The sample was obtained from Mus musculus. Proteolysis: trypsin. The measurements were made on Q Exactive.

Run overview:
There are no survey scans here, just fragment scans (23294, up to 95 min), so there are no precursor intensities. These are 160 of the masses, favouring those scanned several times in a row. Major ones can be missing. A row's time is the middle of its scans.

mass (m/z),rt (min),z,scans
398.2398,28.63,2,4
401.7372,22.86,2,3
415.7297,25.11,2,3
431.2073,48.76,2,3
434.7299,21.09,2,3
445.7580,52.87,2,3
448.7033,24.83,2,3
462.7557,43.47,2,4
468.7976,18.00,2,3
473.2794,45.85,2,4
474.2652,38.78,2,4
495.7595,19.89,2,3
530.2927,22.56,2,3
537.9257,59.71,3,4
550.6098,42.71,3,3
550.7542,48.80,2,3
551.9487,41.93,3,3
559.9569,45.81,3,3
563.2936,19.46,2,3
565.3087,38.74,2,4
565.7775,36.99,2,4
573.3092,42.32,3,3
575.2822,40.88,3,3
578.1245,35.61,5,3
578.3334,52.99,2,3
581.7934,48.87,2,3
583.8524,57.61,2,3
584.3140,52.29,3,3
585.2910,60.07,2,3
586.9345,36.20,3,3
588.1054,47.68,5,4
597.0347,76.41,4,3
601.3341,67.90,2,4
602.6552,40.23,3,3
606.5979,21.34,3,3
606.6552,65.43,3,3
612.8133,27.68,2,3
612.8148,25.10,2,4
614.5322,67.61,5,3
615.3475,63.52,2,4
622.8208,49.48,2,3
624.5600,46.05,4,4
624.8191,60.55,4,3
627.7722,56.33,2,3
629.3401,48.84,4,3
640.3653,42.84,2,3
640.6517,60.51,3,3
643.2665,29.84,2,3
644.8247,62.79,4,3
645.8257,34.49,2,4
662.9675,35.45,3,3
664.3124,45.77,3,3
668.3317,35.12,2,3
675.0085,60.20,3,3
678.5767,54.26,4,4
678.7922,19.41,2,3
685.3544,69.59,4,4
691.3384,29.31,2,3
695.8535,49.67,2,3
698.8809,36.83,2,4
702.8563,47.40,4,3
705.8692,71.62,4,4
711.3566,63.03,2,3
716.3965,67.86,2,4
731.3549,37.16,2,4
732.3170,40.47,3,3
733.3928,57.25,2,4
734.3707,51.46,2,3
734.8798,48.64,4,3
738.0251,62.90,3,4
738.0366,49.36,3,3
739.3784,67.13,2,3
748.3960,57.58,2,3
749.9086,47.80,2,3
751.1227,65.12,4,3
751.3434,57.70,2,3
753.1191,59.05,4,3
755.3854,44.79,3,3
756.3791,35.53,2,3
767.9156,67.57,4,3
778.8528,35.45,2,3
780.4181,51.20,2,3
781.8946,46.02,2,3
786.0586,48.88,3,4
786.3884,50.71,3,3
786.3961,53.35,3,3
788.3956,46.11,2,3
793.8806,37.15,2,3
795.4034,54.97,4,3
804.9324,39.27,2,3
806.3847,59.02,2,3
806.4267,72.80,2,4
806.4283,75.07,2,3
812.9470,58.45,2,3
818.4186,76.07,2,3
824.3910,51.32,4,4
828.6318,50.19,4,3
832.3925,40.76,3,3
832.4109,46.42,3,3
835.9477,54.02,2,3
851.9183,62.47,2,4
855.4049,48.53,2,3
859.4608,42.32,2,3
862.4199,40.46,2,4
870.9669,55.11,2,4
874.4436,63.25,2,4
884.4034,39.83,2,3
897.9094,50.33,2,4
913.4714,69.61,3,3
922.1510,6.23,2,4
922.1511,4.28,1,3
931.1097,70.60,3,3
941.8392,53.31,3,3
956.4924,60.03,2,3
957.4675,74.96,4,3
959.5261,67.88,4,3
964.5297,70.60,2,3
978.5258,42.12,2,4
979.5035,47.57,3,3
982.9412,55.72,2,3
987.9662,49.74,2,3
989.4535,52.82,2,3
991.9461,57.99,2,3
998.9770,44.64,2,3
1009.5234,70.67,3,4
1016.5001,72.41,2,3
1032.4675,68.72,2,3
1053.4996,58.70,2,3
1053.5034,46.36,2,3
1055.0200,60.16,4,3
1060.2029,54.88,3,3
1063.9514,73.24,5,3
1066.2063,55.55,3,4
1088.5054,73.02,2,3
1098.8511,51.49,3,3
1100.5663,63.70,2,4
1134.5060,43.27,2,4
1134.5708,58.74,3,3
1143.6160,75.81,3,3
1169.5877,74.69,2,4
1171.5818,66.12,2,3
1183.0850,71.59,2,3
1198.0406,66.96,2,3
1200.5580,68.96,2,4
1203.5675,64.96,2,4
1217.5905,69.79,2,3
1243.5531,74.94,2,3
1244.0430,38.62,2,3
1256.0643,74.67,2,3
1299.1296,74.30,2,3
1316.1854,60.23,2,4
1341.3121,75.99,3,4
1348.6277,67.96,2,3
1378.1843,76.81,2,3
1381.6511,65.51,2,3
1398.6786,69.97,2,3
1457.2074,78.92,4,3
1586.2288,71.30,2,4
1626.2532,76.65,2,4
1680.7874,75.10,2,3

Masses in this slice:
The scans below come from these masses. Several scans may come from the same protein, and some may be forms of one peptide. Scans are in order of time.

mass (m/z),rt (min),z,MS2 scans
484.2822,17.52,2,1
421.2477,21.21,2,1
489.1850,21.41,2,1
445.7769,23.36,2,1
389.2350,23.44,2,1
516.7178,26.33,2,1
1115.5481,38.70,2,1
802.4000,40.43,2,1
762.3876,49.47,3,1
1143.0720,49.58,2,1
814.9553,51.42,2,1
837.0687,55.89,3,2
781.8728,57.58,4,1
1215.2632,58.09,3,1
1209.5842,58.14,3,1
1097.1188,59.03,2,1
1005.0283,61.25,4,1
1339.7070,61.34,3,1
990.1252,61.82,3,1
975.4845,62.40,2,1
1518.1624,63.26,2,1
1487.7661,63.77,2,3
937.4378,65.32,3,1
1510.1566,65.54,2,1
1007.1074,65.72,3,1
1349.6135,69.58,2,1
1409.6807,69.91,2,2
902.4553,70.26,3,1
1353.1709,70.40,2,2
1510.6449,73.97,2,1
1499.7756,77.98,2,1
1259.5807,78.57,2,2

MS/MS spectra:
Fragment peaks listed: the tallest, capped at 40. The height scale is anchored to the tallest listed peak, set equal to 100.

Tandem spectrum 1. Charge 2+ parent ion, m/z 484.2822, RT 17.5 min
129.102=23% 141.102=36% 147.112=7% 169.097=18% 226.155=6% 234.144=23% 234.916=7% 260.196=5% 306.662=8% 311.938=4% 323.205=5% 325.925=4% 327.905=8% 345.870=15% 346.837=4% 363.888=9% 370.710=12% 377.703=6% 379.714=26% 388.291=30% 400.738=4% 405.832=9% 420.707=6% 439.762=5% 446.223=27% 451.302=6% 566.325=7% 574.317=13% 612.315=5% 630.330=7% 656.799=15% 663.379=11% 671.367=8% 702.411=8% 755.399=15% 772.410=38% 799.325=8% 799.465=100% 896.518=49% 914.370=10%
Peak annotations: 799.465 is y7; 896.518 is y8; 141.102 is a2; 446.223 is y4; 234.144 is y2; 129.102 is y1-H2O; 169.097 is b2; 574.317 is y5; 663.379 is int. PPKKPD; 702.411 is y6; 147.112 is y1; 566.325 is int. PKKPD; 226.155 is int. PK; 451.302 is int. PPKK; 439.762 is y8-H2O 2+; 323.205 is int. PPK
Possible sequences:
#1 APPKKPDSK 99%
Source protein: Titin (Ttn, A2ASS6)

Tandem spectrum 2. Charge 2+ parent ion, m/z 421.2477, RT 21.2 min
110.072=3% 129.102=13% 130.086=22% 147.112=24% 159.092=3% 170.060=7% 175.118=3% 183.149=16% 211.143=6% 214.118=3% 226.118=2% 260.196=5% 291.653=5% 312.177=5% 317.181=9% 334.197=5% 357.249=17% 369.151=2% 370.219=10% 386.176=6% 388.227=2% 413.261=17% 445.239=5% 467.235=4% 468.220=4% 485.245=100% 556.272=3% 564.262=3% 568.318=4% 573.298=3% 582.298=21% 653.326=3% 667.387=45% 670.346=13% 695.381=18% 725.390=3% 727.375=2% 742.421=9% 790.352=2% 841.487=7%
Peak annotations: 485.245 is b4; 667.387 is a6; 147.112 is y1; 130.086 is y1-NH3; 582.298 is b5; 695.381 is b6; 357.249 is y3; 183.149 is int. PI-CO; 129.102 is y1-H2O; 370.219 is b3; 742.421 is y6; 841.487 is parent; 211.143 is int. PI; 386.176 is int. NRD; 260.196 is y2; 291.653 is b5 2+; 468.220 is b4-NH3; 467.235 is b4-H2O; 214.118 is b2; 725.390 is y6-NH3
Possible sequences:
#1 VNRDPIK 99%
Source protein: Titin (Ttn, A2ASS6)

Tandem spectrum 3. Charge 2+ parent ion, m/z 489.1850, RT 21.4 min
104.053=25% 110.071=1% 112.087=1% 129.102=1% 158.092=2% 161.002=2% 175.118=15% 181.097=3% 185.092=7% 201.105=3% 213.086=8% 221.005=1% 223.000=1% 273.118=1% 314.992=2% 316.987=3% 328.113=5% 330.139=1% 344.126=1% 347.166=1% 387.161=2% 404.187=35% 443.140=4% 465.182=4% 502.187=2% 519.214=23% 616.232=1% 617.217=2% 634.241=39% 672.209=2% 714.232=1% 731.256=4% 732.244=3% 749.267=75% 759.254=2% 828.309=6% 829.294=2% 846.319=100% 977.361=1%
Peak annotations: 846.319 is y8; 749.267 is y7; 634.241 is y6; 404.187 is y4; 104.053 is immonium M; 519.214 is y5; 175.118 is y1; 213.086 is int. PD; 185.092 is int. PD-CO; 828.309 is y8-H2O; 328.113 is int. PDD; 443.140 is int. PDDD; 731.256 is y7-H2O; 732.244 is y7-NH3; 201.105 is a2; 387.161 is y4-NH3; 158.092 is y1-NH3; 829.294 is y8-NH3; 617.217 is y6-NH3; 502.187 is y5-NH3; 273.118 is y2-NH3; 347.166 is y3; 112.087 is immonium R-NH3; 616.232 is y6-H2O; 330.139 is y3-NH3; 977.361 is parent; 344.126 is b3
Possible sequences:
#1 MPDDDGGDR 99%
Source protein: Titin (Ttn, A2ASS6)

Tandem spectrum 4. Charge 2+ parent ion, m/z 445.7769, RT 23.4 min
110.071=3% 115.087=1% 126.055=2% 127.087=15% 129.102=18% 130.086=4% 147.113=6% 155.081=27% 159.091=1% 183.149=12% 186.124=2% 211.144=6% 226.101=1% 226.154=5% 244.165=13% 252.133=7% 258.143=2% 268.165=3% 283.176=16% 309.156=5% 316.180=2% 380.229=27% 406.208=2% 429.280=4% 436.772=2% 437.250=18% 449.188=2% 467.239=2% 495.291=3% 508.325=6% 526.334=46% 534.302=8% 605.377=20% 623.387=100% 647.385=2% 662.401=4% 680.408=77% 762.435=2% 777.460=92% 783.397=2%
Peak annotations: 623.387 is y6; 777.460 is y8; 680.408 is y7; 526.334 is y5; 155.081 is int. PG; 380.229 is int. PPGK; 129.102 is y1-H2O; 283.176 is int. PGK; 127.087 is int. PG-CO; 244.165 is y2; 183.149 is a2; 534.302 is int. PGPPGK; 252.133 is int. PGP; 211.144 is b2; 147.113 is y1; 309.156 is int. GPPG; 226.154 is y2-H2O; 429.280 is y4; 130.086 is y1-NH3; 268.165 is b3; 186.124 is int. GK; 406.208 is int. PGPPG; 647.385 is b7; 436.772 is parent-H2O 2+
Possible sequences:
#1 LPGPPGKPK 99%
Source protein: Titin (Ttn, A2ASS6)

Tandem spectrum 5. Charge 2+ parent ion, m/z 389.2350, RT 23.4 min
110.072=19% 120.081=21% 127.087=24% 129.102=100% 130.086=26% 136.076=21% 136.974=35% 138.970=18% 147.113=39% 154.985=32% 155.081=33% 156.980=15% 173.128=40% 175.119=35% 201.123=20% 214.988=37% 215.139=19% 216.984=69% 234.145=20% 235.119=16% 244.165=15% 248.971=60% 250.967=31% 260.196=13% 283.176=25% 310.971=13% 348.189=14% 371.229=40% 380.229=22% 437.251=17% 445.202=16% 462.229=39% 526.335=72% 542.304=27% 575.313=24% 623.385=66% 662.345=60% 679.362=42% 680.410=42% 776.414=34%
Against scan 4, this peptide measures about 113.08 Da lighter. The peaks in common include that scan's y1, y2, y5, y6 and y7. Moved by the same mass: that scan's b3 to 155.081 (b2 here).
Peak annotations: 129.102 is y1-H2O; 526.335 is y5; 623.385 is y6; 680.410 is y7; 147.113 is y1; 155.081 is b2; 130.086 is y1-NH3; 283.176 is int. PGK; 127.087 is a2; 380.229 is parent-H2O 2+; 244.165 is y2
Possible sequences:
#1 PGPPGKPK 99%
Source protein: Titin (Ttn, A2ASS6)

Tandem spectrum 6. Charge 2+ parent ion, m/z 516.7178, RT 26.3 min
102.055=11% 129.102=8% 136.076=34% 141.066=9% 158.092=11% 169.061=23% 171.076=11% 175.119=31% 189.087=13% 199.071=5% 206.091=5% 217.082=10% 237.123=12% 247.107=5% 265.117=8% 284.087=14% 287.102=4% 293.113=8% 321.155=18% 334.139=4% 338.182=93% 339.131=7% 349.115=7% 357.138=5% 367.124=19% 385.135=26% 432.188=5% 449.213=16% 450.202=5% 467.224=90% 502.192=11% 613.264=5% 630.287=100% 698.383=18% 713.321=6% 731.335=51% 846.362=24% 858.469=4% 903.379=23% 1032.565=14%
Peak annotations: 630.287 is y4; 338.182 is y2; 467.224 is y3; 731.335 is y5; 136.076 is immonium Y; 175.119 is y1; 385.135 is b4-H2O; 846.362 is y6; 169.061 is b2-H2O; 903.379 is y7; 321.155 is y2-NH3; 449.213 is y3-H2O; 284.087 is b3-H2O; 189.087 is int. DT-CO; 237.123 is int. TY-CO; 158.092 is y1-NH3; 102.055 is a1; 217.082 is int. DT; 265.117 is int. TY; 293.113 is int. YE; 713.321 is y5-H2O; 247.107 is int. TY-H2O; 199.071 is int. DT-H2O; 450.202 is y3-NH3; 613.264 is y4-NH3
Possible sequences:
#1 EGDTYEYR 99%
Source protein: Titin (Ttn, A2ASS6)

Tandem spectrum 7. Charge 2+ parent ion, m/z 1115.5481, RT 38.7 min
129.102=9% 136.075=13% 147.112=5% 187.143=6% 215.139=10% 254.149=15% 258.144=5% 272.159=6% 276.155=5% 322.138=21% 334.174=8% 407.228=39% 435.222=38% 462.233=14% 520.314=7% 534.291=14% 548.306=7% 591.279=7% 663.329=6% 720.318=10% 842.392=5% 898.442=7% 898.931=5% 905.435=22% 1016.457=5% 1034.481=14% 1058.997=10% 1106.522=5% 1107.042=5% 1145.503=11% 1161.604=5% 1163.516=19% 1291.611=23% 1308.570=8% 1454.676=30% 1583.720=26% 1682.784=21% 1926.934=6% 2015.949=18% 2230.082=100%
Peak annotations: 2230.082 is parent; 407.228 is a4; 435.222 is b4; 1454.676 is y11; 1583.720 is y12; 1291.611 is y10; 905.435 is y7; 1682.784 is y13; 322.138 is int. TGY; 1163.516 is y9; 2015.949 is y16; 254.149 is b3-H2O; 462.233 is y3; 534.291 is b9 2+; 1034.481 is y8; 136.075 is immonium Y; 1145.503 is y9-H2O; 215.139 is b2; 1058.997 is y17 2+; 720.318 is y5; 129.102 is y1-H2O; 334.174 is int. GYI; 548.306 is b5; 520.314 is a5; 591.279 is y4; 898.442 is y14 2+; 663.329 is b11 2+; 187.143 is a2; 272.159 is b3; 1107.042 is parent-NH3 2+; 258.144 is y2-H2O; 276.155 is y2; 1016.457 is y8-H2O; 147.112 is y1
Possible sequences:
#1 ITGYIVEYKEEGKEEWEK 99%
Source protein: Titin (Ttn, A2ASS6)

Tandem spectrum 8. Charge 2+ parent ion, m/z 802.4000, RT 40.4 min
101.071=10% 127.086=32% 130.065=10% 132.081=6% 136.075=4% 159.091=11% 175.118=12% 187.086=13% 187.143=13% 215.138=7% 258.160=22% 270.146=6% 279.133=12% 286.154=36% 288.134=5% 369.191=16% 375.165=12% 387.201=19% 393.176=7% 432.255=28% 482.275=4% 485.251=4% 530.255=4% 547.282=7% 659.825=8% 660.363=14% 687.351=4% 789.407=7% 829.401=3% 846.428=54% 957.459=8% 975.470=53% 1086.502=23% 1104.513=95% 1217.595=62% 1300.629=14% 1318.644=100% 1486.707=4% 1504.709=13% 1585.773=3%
Peak annotations: 1318.644 is y11; 1104.513 is y9; 1217.595 is y10; 846.428 is y7; 975.470 is y8; 286.154 is b2; 432.255 is y3; 1086.502 is y9-H2O; 258.160 is a2; 387.201 is b3; 369.191 is b3-H2O; 660.363 is y5; 1300.629 is b11; 187.143 is int. TI-CO; 1504.709 is y12; 175.118 is y1; 159.091 is immonium W; 957.459 is y8-H2O; 659.825 is y11 2+; 547.282 is y4; 789.407 is y6; 215.138 is int. TI; 288.134 is int. WT; 530.255 is y4-NH3; 1486.707 is y12-H2O; 482.275 is b4-H2O; 829.401 is y7-NH3
Possible sequences:
#1 VWTIEEGELDKER 99%
Source protein: Titin (Ttn, A2ASS6)

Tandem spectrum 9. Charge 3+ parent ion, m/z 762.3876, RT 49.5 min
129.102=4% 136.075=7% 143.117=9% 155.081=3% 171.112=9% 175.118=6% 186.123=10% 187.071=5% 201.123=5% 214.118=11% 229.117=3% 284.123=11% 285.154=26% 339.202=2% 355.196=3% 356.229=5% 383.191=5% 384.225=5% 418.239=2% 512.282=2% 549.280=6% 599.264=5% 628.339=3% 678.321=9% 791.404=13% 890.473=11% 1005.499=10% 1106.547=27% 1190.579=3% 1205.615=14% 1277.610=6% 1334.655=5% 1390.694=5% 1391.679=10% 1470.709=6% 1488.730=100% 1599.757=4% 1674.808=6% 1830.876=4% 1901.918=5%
Peak annotations: 1488.730 is y13; 1106.547 is y9; 285.154 is b3; 1205.615 is y10; 791.404 is y6; 284.123 is int. GEP; 214.118 is int. VN; 890.473 is y7; 1005.499 is y8; 186.123 is int. VN-CO; 1391.679 is y12; 143.117 is a2; 171.112 is b2; 678.321 is y5; 549.280 is y4; 175.118 is y1; 1674.808 is y15; 1470.709 is y13-H2O; 1334.655 is y11; 384.225 is b4; 187.071 is int. GE; 201.123 is int. VT; 383.191 is int. VGEP; 599.264 is int. PGEVTD; 1901.918 is y18; 356.229 is a4; 1599.757 is y14-H2O; 1830.876 is y17; 229.117 is int. EV; 155.081 is int. PG; 512.282 is b6; 418.239 is y3
Possible sequences:
#1 AVNVAGVGEPGEVTDVIEMKDR 99%
Source protein: Titin (Ttn, A2ASS6)

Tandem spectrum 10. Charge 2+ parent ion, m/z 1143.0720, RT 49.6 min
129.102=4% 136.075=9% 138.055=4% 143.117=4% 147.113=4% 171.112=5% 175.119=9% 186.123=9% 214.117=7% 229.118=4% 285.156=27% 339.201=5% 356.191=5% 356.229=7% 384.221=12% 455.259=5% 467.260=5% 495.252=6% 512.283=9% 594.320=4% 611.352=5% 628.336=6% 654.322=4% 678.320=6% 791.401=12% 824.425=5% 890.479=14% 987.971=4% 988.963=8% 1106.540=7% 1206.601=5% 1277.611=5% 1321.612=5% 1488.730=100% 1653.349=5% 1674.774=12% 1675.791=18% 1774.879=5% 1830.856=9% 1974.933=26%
The same neutral mass as scan 9, at another charge and at about the same time. The peaks in common include that scan's y1, y5, y6, y7, y9, y13, y15 and y17.
Peak annotations: 1488.730 is y13; 285.156 is b3; 1675.791 is y15 isotope; 890.479 is y7; 1674.774 is y15; 384.221 is b4; 791.401 is y6; 175.119 is y1; 512.283 is b6; 1830.856 is y17; 186.123 is int. VN-CO; 356.229 is a4; 214.117 is int. VN; 1106.540 is y9; 678.320 is y5; 495.252 is b6-NH3; 455.259 is b5; 171.112 is b2; 611.352 is b7; 594.320 is b7-NH3; 143.117 is a2; 229.118 is int. EV
Possible sequences:
#1 AVNVAGVGEPGEVTDVIEMKDR 99%
Source protein: Titin (Ttn, A2ASS6)

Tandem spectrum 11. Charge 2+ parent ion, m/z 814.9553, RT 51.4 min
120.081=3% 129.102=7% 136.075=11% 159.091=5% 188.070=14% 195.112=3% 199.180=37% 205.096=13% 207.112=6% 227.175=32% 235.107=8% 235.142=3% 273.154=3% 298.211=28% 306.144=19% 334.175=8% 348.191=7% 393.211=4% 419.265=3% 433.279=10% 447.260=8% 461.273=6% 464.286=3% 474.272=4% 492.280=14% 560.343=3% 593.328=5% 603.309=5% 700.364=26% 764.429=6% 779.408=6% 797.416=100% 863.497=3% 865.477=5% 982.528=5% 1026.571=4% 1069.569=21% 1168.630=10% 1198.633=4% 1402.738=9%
Peak annotations: 797.416 is y7; 199.180 is a2; 227.175 is b2; 298.211 is b3; 700.364 is y6; 1069.569 is y10; 306.144 is y2; 492.280 is int. PPPTV; 205.096 is y1; 136.075 is immonium Y; 1168.630 is y11; 433.279 is a4; 1402.738 is y13; 235.107 is int. AY; 334.175 is int. AYV; 447.260 is int. IAYV; 348.191 is int. IAY; 461.273 is b4; 207.112 is int. AY-CO; 779.408 is y7-H2O; 593.328 is int. PPPTVT; 982.528 is y9; 603.309 is y5; 159.091 is immonium W; 393.211 is int. PPPT; 273.154 is int. SGK; 195.112 is int. PP; 560.343 is b5
Possible sequences:
#1 IIAYVSGKPPPTVTW 99%
Source protein: Titin (Ttn, A2ASS6)

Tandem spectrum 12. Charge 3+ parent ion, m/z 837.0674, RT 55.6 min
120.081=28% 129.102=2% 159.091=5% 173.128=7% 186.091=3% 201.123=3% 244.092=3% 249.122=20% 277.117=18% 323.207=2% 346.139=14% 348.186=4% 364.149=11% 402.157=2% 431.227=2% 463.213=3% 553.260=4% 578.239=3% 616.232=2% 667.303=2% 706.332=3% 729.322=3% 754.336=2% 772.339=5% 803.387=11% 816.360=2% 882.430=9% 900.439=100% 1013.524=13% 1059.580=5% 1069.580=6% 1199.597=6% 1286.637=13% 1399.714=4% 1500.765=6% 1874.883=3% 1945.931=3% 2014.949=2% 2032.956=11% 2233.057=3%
Peak annotations: 900.439 is y9; 120.081 is immonium F; 249.122 is a2; 277.117 is b2; 346.139 is b3-H2O; 1286.637 is y12; 1013.524 is y10; 2032.956 is y19; 803.387 is y8; 364.149 is b3; 882.430 is y9-H2O; 173.128 is int. SI-CO; 1199.597 is y11; 1500.765 is y14; 159.091 is immonium W; 348.186 is y4; 1399.714 is y13; 553.260 is int. PPKDD; 578.239 is y6; 1874.883 is y17; 2233.057 is y21; 244.092 is int. DQ; 1945.931 is y18; 463.213 is y5; 706.332 is y7; 201.123 is int. SI; 2014.949 is y19-H2O; 323.207 is int. PPK; 129.102 is y1-H2O
Possible sequences:
#1 FESISADQMTLSWLPPKDDGGSK 99%
Source protein: Titin (Ttn, A2ASS6)

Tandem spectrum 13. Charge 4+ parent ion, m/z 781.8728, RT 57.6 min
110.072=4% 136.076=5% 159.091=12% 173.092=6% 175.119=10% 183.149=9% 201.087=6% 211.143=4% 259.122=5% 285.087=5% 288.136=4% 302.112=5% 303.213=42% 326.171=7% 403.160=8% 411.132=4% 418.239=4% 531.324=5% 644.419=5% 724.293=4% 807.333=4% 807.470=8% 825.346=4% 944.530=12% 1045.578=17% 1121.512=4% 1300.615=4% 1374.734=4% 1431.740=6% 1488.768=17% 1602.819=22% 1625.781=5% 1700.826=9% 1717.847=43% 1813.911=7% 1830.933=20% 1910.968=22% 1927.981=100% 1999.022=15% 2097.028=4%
Peak annotations: 1927.981 is y17; 1717.847 is y15; 303.213 is y2; 1602.819 is y14; 1910.968 is y17-NH3; 1830.933 is y16; 1045.578 is y8; 1488.768 is y13; 1999.022 is y18; 159.091 is immonium W; 944.530 is y7; 175.119 is y1; 1700.826 is y15-NH3; 183.149 is int. PL-CO; 807.470 is y6; 403.160 is int. TWD; 1813.911 is y16-NH3; 326.171 is int. PLD; 173.092 is a2; 201.087 is b2; 136.076 is immonium Y; 302.112 is int. WD; 531.324 is y4; 411.132 is int. SC(cam)Y; 807.333 is b7-H2O; 724.293 is b6; 825.346 is b7; 211.143 is int. PL; 288.136 is int. TW; 2097.028 is y19-NH3; 418.239 is y3; 110.072 is immonium H; 1374.734 is y11
Possible sequences:
#1 AESC(cam)YLTWDAPLDNGGSEITHYIIDKR 99%
Source protein: Titin (Ttn, A2ASS6)

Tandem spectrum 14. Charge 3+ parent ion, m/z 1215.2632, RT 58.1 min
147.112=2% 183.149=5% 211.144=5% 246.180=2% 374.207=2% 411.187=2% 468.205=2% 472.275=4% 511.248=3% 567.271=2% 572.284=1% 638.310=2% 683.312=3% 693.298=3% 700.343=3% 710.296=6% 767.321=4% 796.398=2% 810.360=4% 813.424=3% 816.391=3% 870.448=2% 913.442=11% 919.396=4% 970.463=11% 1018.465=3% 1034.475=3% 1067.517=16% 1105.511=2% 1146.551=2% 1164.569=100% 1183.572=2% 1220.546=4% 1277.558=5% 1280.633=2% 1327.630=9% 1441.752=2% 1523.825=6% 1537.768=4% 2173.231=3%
Peak annotations: 1164.569 is y11; 1067.517 is y10; 913.442 is y8; 970.463 is y9; 1327.630 is y12; 211.144 is int. PI; 183.149 is int. PI-CO; 1537.768 is y14; 472.275 is y4; 813.424 is b9; 700.343 is b8; 683.312 is b8-NH3; 816.391 is y7; 511.248 is int. PAVAGD; 246.180 is y2; 870.448 is b10; 1146.551 is y11-H2O; 374.207 is int. PIY; 411.187 is int. PPSE; 796.398 is b9-NH3; 1280.633 is b14; 147.112 is y1; 572.284 is b6
Possible sequences:
#1 AMAINAAGIGPPSEP(ox)SDPAVAGDPIYPPGPPSC(cam)PEVK as its M+1 isotope 40%
#2 AMAINAAGIGPPSEPSDP(ox)AVAGDPIYPPGPPSC(cam)PEVK as its M+1 isotope 40%
#3 anything else 20%
The fragments leave the site open.
Source protein: Titin (Ttn, A2ASS6), if the peptide is right

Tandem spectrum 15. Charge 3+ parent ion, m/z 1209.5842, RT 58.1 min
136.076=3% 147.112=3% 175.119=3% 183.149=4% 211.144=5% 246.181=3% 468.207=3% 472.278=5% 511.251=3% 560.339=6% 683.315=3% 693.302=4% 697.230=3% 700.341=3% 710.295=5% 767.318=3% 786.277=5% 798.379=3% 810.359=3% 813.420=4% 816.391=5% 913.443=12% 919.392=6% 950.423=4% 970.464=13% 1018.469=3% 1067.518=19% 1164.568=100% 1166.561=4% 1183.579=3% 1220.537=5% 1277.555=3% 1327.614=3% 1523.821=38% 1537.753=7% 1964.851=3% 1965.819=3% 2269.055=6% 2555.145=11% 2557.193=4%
Peak annotations: 1164.568 is y11; 1067.518 is y10; 970.464 is y9; 913.443 is y8; 1537.753 is y14; 472.278 is y4; 211.144 is int. PI; 816.391 is y7; 183.149 is int. PI-CO; 813.420 is b9; 683.315 is b8-NH3; 136.076 is immonium Y; 246.181 is y2; 700.341 is b8; 147.112 is y1; 798.379 is y7-H2O; 468.207 is int. PSDPA; 511.251 is int. PAVAGD
Possible sequences:
#1 AMAINAAGIGPPSEPSDPAVAGDPIYPPGPPSC(cam)PEVK 90%
Source protein: Titin (Ttn, A2ASS6)

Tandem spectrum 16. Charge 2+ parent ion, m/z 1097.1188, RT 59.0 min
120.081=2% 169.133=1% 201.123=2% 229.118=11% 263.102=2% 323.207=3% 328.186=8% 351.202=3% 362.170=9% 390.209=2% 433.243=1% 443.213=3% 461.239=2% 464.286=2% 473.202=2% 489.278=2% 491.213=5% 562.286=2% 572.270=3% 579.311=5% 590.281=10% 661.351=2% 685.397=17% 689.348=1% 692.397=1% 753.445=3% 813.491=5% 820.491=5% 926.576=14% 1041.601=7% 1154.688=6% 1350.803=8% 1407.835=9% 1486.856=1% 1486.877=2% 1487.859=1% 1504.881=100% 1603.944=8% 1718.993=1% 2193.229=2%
Peak annotations: 1504.881 is y14; 685.397 is y6; 926.576 is y8; 229.118 is b2; 590.281 is b5; 1407.835 is y13; 362.170 is int. VFD; 1603.944 is y15; 1350.803 is y12; 328.186 is b3; 1041.601 is y9; 1154.688 is y10; 813.491 is y7; 579.311 is int. PGPVLD; 491.213 is int. EVFD; 572.270 is b5-H2O; 351.202 is int. VPGP; 201.123 is a2; 464.286 is int. PGPVL; 2193.229 is parent; 461.239 is int. VFDV; 562.286 is a5; 390.209 is y3; 120.081 is immonium F; 263.102 is int. FD; 1486.877 is y14-H2O; 661.351 is a6; 489.278 is y4; 689.348 is b6; 1487.859 is y14-NH3
Possible sequences:
#1 VEVFDVPGPVLDLKPVVTNR 99%
Source protein: Titin (Ttn, A2ASS6)

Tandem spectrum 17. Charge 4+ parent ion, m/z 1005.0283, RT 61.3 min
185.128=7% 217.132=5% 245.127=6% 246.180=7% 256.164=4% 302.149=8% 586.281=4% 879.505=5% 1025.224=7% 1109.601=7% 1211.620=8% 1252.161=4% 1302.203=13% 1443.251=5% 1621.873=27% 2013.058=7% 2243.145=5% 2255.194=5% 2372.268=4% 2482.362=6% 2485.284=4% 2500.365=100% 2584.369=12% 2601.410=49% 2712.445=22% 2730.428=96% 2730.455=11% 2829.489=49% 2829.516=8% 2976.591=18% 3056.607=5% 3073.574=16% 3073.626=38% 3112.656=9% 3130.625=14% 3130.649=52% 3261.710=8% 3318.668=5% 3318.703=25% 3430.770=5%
Peak annotations: 2500.365 is y22; 3130.649 is y28; 2601.410 is y23; 3073.626 is y27; 1621.873 is y14; 3318.703 is y30; 2712.445 is y24-H2O; 2976.591 is y26; 2584.369 is y23-NH3; 2730.455 is y24; 3112.656 is y28-H2O; 1211.620 is y10; 2829.516 is y25; 302.149 is int. GPF; 3261.710 is y29; 1025.224 is y27 3+; 246.180 is y2; 185.128 is b2; 2482.362 is y22-H2O; 245.127 is int. PF; 217.132 is int. PF-CO; 1443.251 is b28-H2O 2+; 3056.607 is y27-NH3; 586.281 is b6; 256.164 is b3
Possible sequences:
#1 IAAENSIGMGPFVETPNALVIRDPITVPERPEDLEVK 90%
Source protein: Titin (Ttn, A2ASS6)

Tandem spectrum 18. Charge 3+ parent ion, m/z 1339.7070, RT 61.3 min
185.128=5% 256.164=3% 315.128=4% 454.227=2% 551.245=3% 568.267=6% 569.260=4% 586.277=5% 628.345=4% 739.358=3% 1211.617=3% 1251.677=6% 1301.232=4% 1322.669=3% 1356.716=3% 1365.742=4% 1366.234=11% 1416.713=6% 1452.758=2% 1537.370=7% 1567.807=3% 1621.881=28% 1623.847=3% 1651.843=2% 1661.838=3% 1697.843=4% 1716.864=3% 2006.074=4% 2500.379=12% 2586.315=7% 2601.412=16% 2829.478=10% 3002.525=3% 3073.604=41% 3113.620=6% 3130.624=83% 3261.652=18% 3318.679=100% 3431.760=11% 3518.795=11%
Same neutral mass as scan 17, at another charge and at about the same time. Recurring here: that scan's y14, y22, y23, y25, y27, y28, y29 and y30.
Peak annotations: 3318.679 is y30; 3130.624 is y28; 3073.604 is y27; 1621.881 is y14; 3261.652 is y29; 2601.412 is y23; 2500.379 is y22; 3518.795 is y32; 3431.760 is y31; 1366.234 is y24 2+ isotope; 2829.478 is y25; 3113.620 is y28-NH3; 568.267 is b6-H2O; 185.128 is b2; 586.277 is b6; 1365.742 is y24 2+; 1301.232 is y23 2+; 2006.074 is y17; 569.260 is b6-NH3; 315.128 is int. AEN; 1356.716 is y24-H2O 2+; 256.164 is b3; 1211.617 is y10; 739.358 is b8-NH3
Possible sequences:
#1 IAAENSIGMGPFVETPNALVIRDPITVPERPEDLEVK 90%
Source protein: Titin (Ttn, A2ASS6)

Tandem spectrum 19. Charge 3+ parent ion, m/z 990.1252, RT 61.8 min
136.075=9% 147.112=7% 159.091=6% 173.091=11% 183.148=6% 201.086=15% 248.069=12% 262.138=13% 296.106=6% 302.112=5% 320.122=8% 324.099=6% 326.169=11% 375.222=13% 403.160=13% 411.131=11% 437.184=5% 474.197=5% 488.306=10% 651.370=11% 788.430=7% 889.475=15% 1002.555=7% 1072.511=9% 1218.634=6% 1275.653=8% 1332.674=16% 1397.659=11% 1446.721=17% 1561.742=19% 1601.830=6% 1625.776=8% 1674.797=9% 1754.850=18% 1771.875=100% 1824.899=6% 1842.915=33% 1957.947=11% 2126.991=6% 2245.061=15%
Against scan 13, this peptide measures about 156.11 Da lighter. The peaks in common include that scan's b2. Shifted by that mass: scan 13's y3 to 262.138 (y2 here), y4 to 375.222 (y3 here), y6 to 651.370 (y5 here), y7 to 788.430 (y6 here), y8 to 889.475 (y7 here).
Peak annotations: 1771.875 is y16; 1842.915 is y17; 1561.742 is y14; 1754.850 is y16-NH3; 1446.721 is y13; 1332.674 is y12; 201.086 is b2; 2245.061 is y20; 889.475 is y7; 262.138 is y2; 375.222 is y3; 403.160 is int. TWD; 248.069 is int. SC(cam); 411.131 is int. SC(cam)Y; 326.169 is int. PLD; 173.091 is a2; 1957.947 is y18; 651.370 is y5; 488.306 is y4; 136.075 is immonium Y; 1072.511 is y19 2+; 1275.653 is y11; 147.112 is y1; 1002.555 is y8; 788.430 is y6; 1824.899 is y17-H2O; 1218.634 is y10; 324.099 is int. C(cam)Y; 159.091 is immonium W; 2126.991 is y19-NH3; 296.106 is int. C(cam)Y-CO; 474.197 is int. TWDA; 302.112 is int. WD; 437.184 is int. C(cam)YL
Possible sequences:
#1 AESC(cam)YLTWDAPLDNGGSEITHYIIDK 99%
Source protein: Titin (Ttn, A2ASS6)

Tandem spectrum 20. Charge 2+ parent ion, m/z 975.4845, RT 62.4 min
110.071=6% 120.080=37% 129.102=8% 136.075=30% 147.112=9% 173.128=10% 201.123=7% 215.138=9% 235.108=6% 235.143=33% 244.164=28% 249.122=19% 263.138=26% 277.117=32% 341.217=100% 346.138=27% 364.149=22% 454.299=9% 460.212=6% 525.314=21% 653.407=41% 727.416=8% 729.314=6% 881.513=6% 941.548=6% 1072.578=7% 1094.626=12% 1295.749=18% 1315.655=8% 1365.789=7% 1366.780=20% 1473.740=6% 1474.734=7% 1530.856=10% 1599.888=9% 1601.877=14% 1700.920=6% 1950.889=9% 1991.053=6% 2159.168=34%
Against scan 12, the neutral mass is about 559.23 Da lighter. Shared peaks include that scan's b2 and b3. Shifted by that mass: that scan's y7 to 147.112 (y1 here), y8 to 244.164 (y2 here), y9 to 341.217 (y3 here), y10 to 454.299 (y4 here), y12 to 727.416 (y6 here).
Peak annotations: 341.217 is y3; 120.080 is immonium F; 277.117 is b2; 244.164 is y2; 346.138 is b3-H2O; 364.149 is b3; 249.122 is a2; 173.128 is int. SI-CO; 454.299 is y4; 147.112 is y1; 215.138 is int. TL; 1315.655 is y11; 129.102 is y1-H2O; 727.416 is y6; 1072.578 is y9; 1474.734 is y13 isotope; 201.123 is int. SI; 1473.740 is y13; 941.548 is y8
Possible sequences:
#1 FESISADQMTLSWLPPK 99%
Source protein: Titin (Ttn, A2ASS6)
Probably co-isolated: YVITATNPAGSFVAYATVNVLDKPGPVR (3+), giving 263.138 is b2; 525.314 is y5; 653.407 is y6; 881.513 is y8; 1094.626 is y10

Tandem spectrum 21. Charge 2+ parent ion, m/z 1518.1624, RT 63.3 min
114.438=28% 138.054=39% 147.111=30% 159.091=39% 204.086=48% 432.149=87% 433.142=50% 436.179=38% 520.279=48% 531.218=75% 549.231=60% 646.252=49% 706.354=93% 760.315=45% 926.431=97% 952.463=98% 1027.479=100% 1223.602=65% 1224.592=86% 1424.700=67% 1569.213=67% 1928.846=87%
Peak annotations: 1027.479 is y8; 926.431 is y7; 706.354 is y5; 432.149 is b4-H2O; 1928.846 is y17; 531.218 is b5-H2O; 1424.700 is y13; 1223.602 is y10; 549.231 is b5; 433.142 is b4-NH3; 646.252 is b6-NH3; 520.279 is y4; 159.091 is immonium W; 147.111 is y1
Possible sequences:
#1 NSM(ox)TVNWEEPEYDGGSPVTGYWLEMK 90%
Source protein: Titin (Ttn, A2ASS6)

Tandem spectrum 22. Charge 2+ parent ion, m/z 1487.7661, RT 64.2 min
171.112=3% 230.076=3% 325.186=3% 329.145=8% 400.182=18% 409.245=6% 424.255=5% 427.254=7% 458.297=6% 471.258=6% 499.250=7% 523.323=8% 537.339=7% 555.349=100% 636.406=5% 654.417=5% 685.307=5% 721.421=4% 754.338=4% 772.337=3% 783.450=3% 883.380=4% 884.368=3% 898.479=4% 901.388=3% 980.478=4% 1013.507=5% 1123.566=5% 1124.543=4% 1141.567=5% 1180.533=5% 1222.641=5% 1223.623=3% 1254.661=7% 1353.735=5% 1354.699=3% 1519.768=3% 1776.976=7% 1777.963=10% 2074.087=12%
Peak annotations: 555.349 is y5; 400.182 is b4; 329.145 is int. VND; 523.323 is int. PLNVV; 537.339 is y5-H2O; 499.250 is b5; 1254.661 is y11; 1776.976 is y16; 471.258 is a5; 409.245 is int. PPTI; 458.297 is y4; 424.255 is int. PLNV; 1013.507 is y9; 1123.566 is y10-H2O; 636.406 is y6-H2O; 1141.567 is y10; 654.417 is y6; 1353.735 is y12; 1180.533 is b12-H2O; 685.307 is b7; 883.380 is b9-H2O; 754.338 is b8-H2O; 1124.543 is y10-NH3; 898.479 is y8; 230.076 is int. ND; 772.337 is b8; 171.112 is b2; 783.450 is y7; 901.388 is b9; 325.186 is int. PLN; 884.368 is b9-NH3
Possible sequences:
#1 AVNDVGESEPSLPLNVVIQDDEVPPTIK 99%
Source protein: Titin (Ttn, A2ASS6)

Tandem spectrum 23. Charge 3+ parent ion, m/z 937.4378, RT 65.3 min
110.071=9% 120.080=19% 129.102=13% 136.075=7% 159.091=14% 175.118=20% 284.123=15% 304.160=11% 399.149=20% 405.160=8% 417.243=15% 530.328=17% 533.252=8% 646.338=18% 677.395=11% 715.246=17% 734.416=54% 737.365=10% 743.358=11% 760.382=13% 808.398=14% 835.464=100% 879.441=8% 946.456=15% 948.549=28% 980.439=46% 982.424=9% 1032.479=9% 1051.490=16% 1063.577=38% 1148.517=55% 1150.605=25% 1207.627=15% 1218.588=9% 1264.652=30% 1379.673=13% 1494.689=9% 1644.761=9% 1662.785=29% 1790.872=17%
Peak annotations: 835.464 is y7; 1148.517 is b9; 734.416 is y6; 1063.577 is y9; 1264.652 is y12; 1662.785 is y16; 948.549 is y8; 1150.605 is y10; 399.149 is int. DPAD; 175.118 is y1; 120.080 is immonium F; 646.338 is b5; 530.328 is y4; 417.243 is y3; 946.456 is b7; 284.123 is int. DPA; 1207.627 is y11; 159.091 is immonium W; 760.382 is b6; 1379.673 is y13; 677.395 is y5; 304.160 is y2; 743.358 is b6-NH3; 1494.689 is y14; 533.252 is b4; 405.160 is int. MC(cam)L
Possible sequences:
#1 KMC(cam)LLNWSDPADDGGSDITGFIIER 99%
Source protein: Titin (Ttn, A2ASS6)

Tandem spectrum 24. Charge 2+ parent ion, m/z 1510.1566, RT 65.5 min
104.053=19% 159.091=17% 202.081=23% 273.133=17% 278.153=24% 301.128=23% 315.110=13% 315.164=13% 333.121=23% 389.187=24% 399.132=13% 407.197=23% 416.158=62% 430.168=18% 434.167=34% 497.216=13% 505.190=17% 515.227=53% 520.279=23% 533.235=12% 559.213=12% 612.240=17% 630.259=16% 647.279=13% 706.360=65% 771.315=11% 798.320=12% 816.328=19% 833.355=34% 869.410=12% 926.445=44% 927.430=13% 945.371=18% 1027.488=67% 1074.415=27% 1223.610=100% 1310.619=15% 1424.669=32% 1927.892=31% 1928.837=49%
Against scan 21, this peptide measures about 16.01 Da lighter. The peaks in common include that scan's y4, y5, y7, y8, y10 and y17.
Peak annotations: 1223.610 is y10; 1027.488 is y8; 706.360 is y5; 416.158 is b4-H2O; 515.227 is b5-H2O; 1928.837 is y17; 926.445 is y7; 833.355 is b7; 434.167 is b4; 1424.669 is y13; 1074.415 is b9-NH3; 278.153 is y2; 389.187 is y3-H2O; 520.279 is y4; 202.081 is b2; 301.128 is int. NW; 407.197 is y3; 333.121 is b3; 104.053 is immonium M; 816.328 is b7-NH3; 430.168 is int. NWE; 945.371 is b8-NH3; 159.091 is immonium W; 505.190 is int. PEYD; 273.133 is int. NW-CO; 630.259 is b6-NH3; 315.164 is int. TVN; 315.110 is b3-H2O; 647.279 is b6; 559.213 is int. NWEE; 533.235 is b5; 869.410 is y6
Possible sequences:
#1 NSMTVNWEEPEYDGGSPVTGYWLEMK 99%
Source protein: Titin (Ttn, A2ASS6)

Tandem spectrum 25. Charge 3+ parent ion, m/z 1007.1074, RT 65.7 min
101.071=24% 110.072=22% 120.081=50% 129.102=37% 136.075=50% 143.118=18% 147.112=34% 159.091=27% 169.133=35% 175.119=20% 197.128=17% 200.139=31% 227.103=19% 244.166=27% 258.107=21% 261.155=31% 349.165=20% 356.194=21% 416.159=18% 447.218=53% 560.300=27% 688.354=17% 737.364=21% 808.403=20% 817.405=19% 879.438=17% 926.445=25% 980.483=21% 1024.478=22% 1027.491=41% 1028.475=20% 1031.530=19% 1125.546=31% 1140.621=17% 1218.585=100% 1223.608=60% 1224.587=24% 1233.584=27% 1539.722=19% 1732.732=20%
Same neutral mass as scan 24, in a different charge state and at about the same time. Shared peaks include scan 24's y7, y8 and y10.
Peak annotations: 1223.608 is y10; 136.075 is immonium Y; 1027.491 is y8; 129.102 is y1-H2O; 147.112 is y1; 159.091 is immonium W; 926.445 is y7; 1539.722 is y14; 416.159 is b4-H2O; 688.354 is y5-H2O
Possible sequences:
#1 NSMTVNWEEPEYDGGSPVTGYWLEMK 60%
#2 anything else 40%
Source protein: Titin (Ttn, A2ASS6), if the peptide is right

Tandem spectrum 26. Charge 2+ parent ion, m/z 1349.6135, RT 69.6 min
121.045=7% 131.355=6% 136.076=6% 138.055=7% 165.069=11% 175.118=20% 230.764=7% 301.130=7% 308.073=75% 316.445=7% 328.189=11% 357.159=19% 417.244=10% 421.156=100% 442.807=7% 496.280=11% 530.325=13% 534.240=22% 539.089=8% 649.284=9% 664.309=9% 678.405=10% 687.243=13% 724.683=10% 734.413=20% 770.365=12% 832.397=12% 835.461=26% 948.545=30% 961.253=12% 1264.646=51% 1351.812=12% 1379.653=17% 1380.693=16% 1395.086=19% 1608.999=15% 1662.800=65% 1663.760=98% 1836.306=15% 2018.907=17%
Against scan 23, this peptide measures about 112.08 Da lighter. Shared peaks include that scan's y1, y3, y4, y6, y7, y8, y12 and y16.
Peak annotations: 421.156 is b3; 308.073 is b2; 1662.800 is y16; 1264.646 is y12; 948.545 is y8; 835.461 is y7; 534.240 is b4; 175.118 is y1; 734.413 is y6; 357.159 is b3-CH4SO; 530.325 is y4; 770.365 is b6-CH4SO; 417.244 is y3; 301.130 is int. NW
Possible sequences:
#1 M(ox)C(cam)LLNWSDPADDGGSDITGFIIER 99%
Source protein: Titin (Ttn, A2ASS6)

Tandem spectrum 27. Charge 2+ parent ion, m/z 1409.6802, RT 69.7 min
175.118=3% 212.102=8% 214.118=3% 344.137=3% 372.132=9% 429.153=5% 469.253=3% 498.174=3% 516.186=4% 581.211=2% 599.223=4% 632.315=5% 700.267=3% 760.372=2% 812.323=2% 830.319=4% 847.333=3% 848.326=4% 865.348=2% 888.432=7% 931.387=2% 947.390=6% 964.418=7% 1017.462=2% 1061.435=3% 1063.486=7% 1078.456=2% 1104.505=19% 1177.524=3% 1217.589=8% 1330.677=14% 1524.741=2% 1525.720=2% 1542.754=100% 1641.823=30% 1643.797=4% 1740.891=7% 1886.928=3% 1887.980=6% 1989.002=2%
Peak annotations: 1542.754 is y12; 1641.823 is y13; 1104.505 is y8; 1330.677 is y10; 372.132 is int. PNC(cam); 1217.589 is y9; 212.102 is int. NP; 1740.891 is y14; 888.432 is y6; 429.153 is int. PNC(cam)G; 632.315 is y4; 516.186 is int. PNC(cam)GS; 1177.524 is b11; 214.118 is b2; 469.253 is y3; 1061.435 is b10-NH3; 175.118 is y1; 1989.002 is y16; 1525.720 is y12-NH3; 931.387 is b9; 1524.741 is y12-H2O; 760.372 is y5; 1078.456 is b10
Possible sequences:
#1 VNPNC(cam)GSTTFVVPDLISEQQYFFR 99%
Source protein: Titin (Ttn, A2ASS6)

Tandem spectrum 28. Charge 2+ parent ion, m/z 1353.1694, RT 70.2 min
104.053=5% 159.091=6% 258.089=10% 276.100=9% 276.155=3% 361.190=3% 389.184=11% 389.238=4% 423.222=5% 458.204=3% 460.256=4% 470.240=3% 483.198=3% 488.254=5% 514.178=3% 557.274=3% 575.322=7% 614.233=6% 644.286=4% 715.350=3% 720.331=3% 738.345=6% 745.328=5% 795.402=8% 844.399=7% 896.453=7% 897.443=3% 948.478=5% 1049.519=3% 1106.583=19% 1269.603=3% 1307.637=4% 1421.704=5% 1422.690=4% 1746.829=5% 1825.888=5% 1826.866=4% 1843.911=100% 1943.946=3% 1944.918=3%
Peak annotations: 1843.911 is y17; 1106.583 is y9; 389.184 is b4; 258.089 is b3-H2O; 276.100 is b3; 795.402 is y6; 896.453 is y7; 844.399 is b8-H2O; 575.322 is y4; 159.091 is immonium W; 1421.704 is y13; 104.053 is immonium M; 488.254 is b5; 423.222 is int. PPLD; 1825.888 is y17-H2O; 389.238 is y3; 460.256 is a5; 361.190 is a4; 470.240 is b5-H2O; 276.155 is y2; 557.274 is b6-H2O
Possible sequences:
#1 GSMLVSWTPPLDNGGSPITGYWLEK 99%
Source protein: Titin (Ttn, A2ASS6)

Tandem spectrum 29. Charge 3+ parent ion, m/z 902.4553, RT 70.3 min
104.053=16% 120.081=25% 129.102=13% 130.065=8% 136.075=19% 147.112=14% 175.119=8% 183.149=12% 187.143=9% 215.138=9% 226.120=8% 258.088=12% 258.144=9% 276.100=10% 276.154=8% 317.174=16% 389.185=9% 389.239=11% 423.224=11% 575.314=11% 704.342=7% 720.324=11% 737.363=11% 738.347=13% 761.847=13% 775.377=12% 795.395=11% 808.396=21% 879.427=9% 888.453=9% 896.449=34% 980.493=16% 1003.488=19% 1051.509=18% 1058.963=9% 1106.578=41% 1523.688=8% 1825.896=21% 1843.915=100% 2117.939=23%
The same neutral mass as scan 28, in a different charge state and at about the same time. Shared peaks include scan 28's b4, y2, y3, y4, y6, y7, y9 and y17.
Peak annotations: 1843.915 is y17; 1106.578 is y9; 896.449 is y7; 1825.896 is y17-H2O; 136.075 is immonium Y; 104.053 is immonium M; 147.112 is y1; 129.102 is y1-H2O; 258.088 is b3-H2O; 575.314 is y4; 389.239 is y3; 795.395 is y6; 423.224 is int. PPLD; 276.100 is b3; 389.185 is b4; 215.138 is int. IT; 187.143 is int. IT-CO; 258.144 is y2-H2O; 879.427 is y7-NH3; 276.154 is y2
Possible sequences:
#1 GSMLVSWTPPLDNGGSPITGYWLEK 90%
Source protein: Titin (Ttn, A2ASS6)

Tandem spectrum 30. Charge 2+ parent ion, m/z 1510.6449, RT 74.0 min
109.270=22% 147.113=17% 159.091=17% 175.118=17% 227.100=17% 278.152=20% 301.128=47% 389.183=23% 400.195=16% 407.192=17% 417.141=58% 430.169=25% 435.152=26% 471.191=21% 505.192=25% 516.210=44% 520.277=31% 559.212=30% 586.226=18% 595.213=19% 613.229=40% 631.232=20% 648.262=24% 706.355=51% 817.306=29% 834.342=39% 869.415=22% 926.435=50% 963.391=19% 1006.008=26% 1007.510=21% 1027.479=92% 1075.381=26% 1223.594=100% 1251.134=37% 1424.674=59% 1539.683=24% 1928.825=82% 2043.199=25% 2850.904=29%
Compared with scan 24, this peptide measures about 0.98 Da heavier. Shared peaks include that scan's y3, y4, y5, y6, y7, y8, y10 and y13. Shifted by that mass: that scan's b4 to 435.152, b6 to 648.262, b7 to 834.342.
Peak annotations: 1223.594 is y10; 1027.479 is y8; 1424.674 is y13; 417.141 is b4-H2O; 706.355 is y5; 926.435 is y7; 301.128 is int. NW; 516.210 is b5-H2O; 834.342 is b7; 520.277 is y4; 559.212 is int. NWEE; 817.306 is b7-NH3; 435.152 is b4; 1075.381 is b9-NH3; 430.169 is int. NWE; 505.192 is int. PEYD; 648.262 is b6; 1539.683 is y14; 389.183 is y3-H2O; 869.415 is y6; 631.232 is b6-NH3; 278.152 is y2; 963.391 is b8; 159.091 is immonium W; 227.100 is int. EP; 147.113 is y1; 407.192 is y3; 400.195 is int. VNW
Possible sequences:
#1 N(deam)SMTVNWEEPEYDGGSPVTGYWLEMK 98%
Source protein: Titin (Ttn, A2ASS6)

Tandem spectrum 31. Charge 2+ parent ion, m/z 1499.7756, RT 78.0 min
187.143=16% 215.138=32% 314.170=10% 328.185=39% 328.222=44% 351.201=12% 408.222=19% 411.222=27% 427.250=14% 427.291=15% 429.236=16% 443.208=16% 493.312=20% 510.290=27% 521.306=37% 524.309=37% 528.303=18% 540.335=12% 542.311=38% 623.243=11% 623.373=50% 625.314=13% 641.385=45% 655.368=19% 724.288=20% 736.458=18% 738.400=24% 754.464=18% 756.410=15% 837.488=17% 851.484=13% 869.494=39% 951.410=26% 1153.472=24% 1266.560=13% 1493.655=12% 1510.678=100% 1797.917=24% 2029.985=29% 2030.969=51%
Peak annotations: 1510.678 is y13; 2030.969 is y19; 623.373 is b6-H2O; 641.385 is b6; 328.222 is b3; 328.185 is int. IVD; 869.494 is b8; 542.311 is b5; 521.306 is int. PGPVGI; 524.309 is b5-H2O; 215.138 is b2; 951.410 is y8; 1153.472 is y10; 724.288 is y6; 408.222 is int. PGPVG; 754.464 is b7; 736.458 is b7-H2O; 187.143 is a2; 443.208 is int. DVLD; 427.291 is b4; 427.250 is int. IVDV; 851.484 is b8-H2O; 1266.560 is y11; 351.201 is int. VPGP; 1493.655 is y13-NH3; 623.243 is y5; 314.170 is int. VDV
Possible sequences:
#1 TIIVDVLDVPGPVGIPFLSDNLTNDSC(cam)K 99%
Source protein: Titin (Ttn, A2ASS6)

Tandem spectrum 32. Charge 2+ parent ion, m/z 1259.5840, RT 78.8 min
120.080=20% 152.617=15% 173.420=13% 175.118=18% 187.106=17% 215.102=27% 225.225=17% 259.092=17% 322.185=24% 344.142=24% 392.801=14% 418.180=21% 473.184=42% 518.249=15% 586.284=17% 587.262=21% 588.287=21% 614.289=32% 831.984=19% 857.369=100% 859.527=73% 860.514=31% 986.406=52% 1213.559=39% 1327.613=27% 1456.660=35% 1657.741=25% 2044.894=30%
Peak annotations: 857.369 is y7; 986.406 is y8; 473.184 is b4; 1456.660 is y12; 614.289 is y4; 1327.613 is y11; 215.102 is b2; 344.142 is b3; 322.185 is y2; 120.080 is immonium F; 175.118 is y1; 187.106 is a2; 259.092 is int. EE
Possible sequences:
#1 DVEELEFTVEDLIEGGEYEFR 99%
Source protein: Titin (Ttn, A2ASS6)

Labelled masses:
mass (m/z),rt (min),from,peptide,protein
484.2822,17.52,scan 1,APPKKPDSK,Ttn
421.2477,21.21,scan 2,VNRDPIK,Ttn
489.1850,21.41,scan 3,MPDDDGGDR,Ttn
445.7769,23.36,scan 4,LPGPPGKPK,Ttn
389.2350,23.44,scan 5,PGPPGKPK,Ttn
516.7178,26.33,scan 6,EGDTYEYR,Ttn
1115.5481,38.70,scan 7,ITGYIVEYKEEGKEEWEK,Ttn
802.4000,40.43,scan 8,VWTIEEGELDKER,Ttn
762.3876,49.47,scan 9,AVNVAGVGEPGEVTDVIEMKDR,Ttn
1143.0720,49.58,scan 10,AVNVAGVGEPGEVTDVIEMKDR,Ttn
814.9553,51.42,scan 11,IIAYVSGKPPPTVTW,Ttn
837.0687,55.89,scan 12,FESISADQMTLSWLPPKDDGGSK,Ttn
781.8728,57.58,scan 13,AESC(cam)YLTWDAPLDNGGSEITHYIIDKR,Ttn
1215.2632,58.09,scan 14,AMAINAAGIGPPSEP(ox)SDPAVAGDPIYPPGPPSC(cam)PEVK as its M+1 isotope (only a guess),"Ttn, if the peptide is right"
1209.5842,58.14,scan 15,AMAINAAGIGPPSEPSDPAVAGDPIYPPGPPSC(cam)PEVK,Ttn
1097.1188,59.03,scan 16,VEVFDVPGPVLDLKPVVTNR,Ttn
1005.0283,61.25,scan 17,IAAENSIGMGPFVETPNALVIRDPITVPERPEDLEVK,Ttn
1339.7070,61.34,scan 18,IAAENSIGMGPFVETPNALVIRDPITVPERPEDLEVK,Ttn
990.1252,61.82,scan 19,AESC(cam)YLTWDAPLDNGGSEITHYIIDK,Ttn
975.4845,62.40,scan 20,FESISADQMTLSWLPPK,Ttn
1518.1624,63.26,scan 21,NSM(ox)TVNWEEPEYDGGSPVTGYWLEMK,Ttn
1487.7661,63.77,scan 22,AVNDVGESEPSLPLNVVIQDDEVPPTIK,Ttn
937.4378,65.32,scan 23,KMC(cam)LLNWSDPADDGGSDITGFIIER,Ttn
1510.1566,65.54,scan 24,NSMTVNWEEPEYDGGSPVTGYWLEMK,Ttn
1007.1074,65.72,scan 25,NSMTVNWEEPEYDGGSPVTGYWLEMK (uncertain),"Ttn, if the peptide is right"
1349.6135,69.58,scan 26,M(ox)C(cam)LLNWSDPADDGGSDITGFIIER,Ttn
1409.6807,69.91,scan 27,VNPNC(cam)GSTTFVVPDLISEQQYFFR,Ttn
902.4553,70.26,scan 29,GSMLVSWTPPLDNGGSPITGYWLEK,Ttn
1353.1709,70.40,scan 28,GSMLVSWTPPLDNGGSPITGYWLEK,Ttn
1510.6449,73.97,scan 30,N(deam)SMTVNWEEPEYDGGSPVTGYWLEMK,Ttn
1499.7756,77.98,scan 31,TIIVDVLDVPGPVGIPFLSDNLTNDSC(cam)K,Ttn
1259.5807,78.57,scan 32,DVEELEFTVEDLIEGGEYEFR,Ttn

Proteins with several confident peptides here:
- Scans 1, 2, 3, 4, 5, 6, 7, 8, 9, 10, 11, 12, 13, 15, 16, 17, 18, 19, 20, 21, 22, 23, 24, 26, 27, 28, 29, 30, 31 and 32: 25 peptides of Titin (Ttn, A2ASS6). These scans cover residues 16926-16938, 16980-17024, 17160-17187, 17300-17326, 17387-17395, 17402-17426, 17467-17503, 17723-17731, 17750-17773, 17859-17879, 17942-17950, 18015-18037, 18120-18145, 18155-18161, 18241-18258, 18286-18307, 18333-18347, 18396-18423, 18479-18515 and 18572-18579 of its 35213 residues. Scans 14 and 25 may belong here too.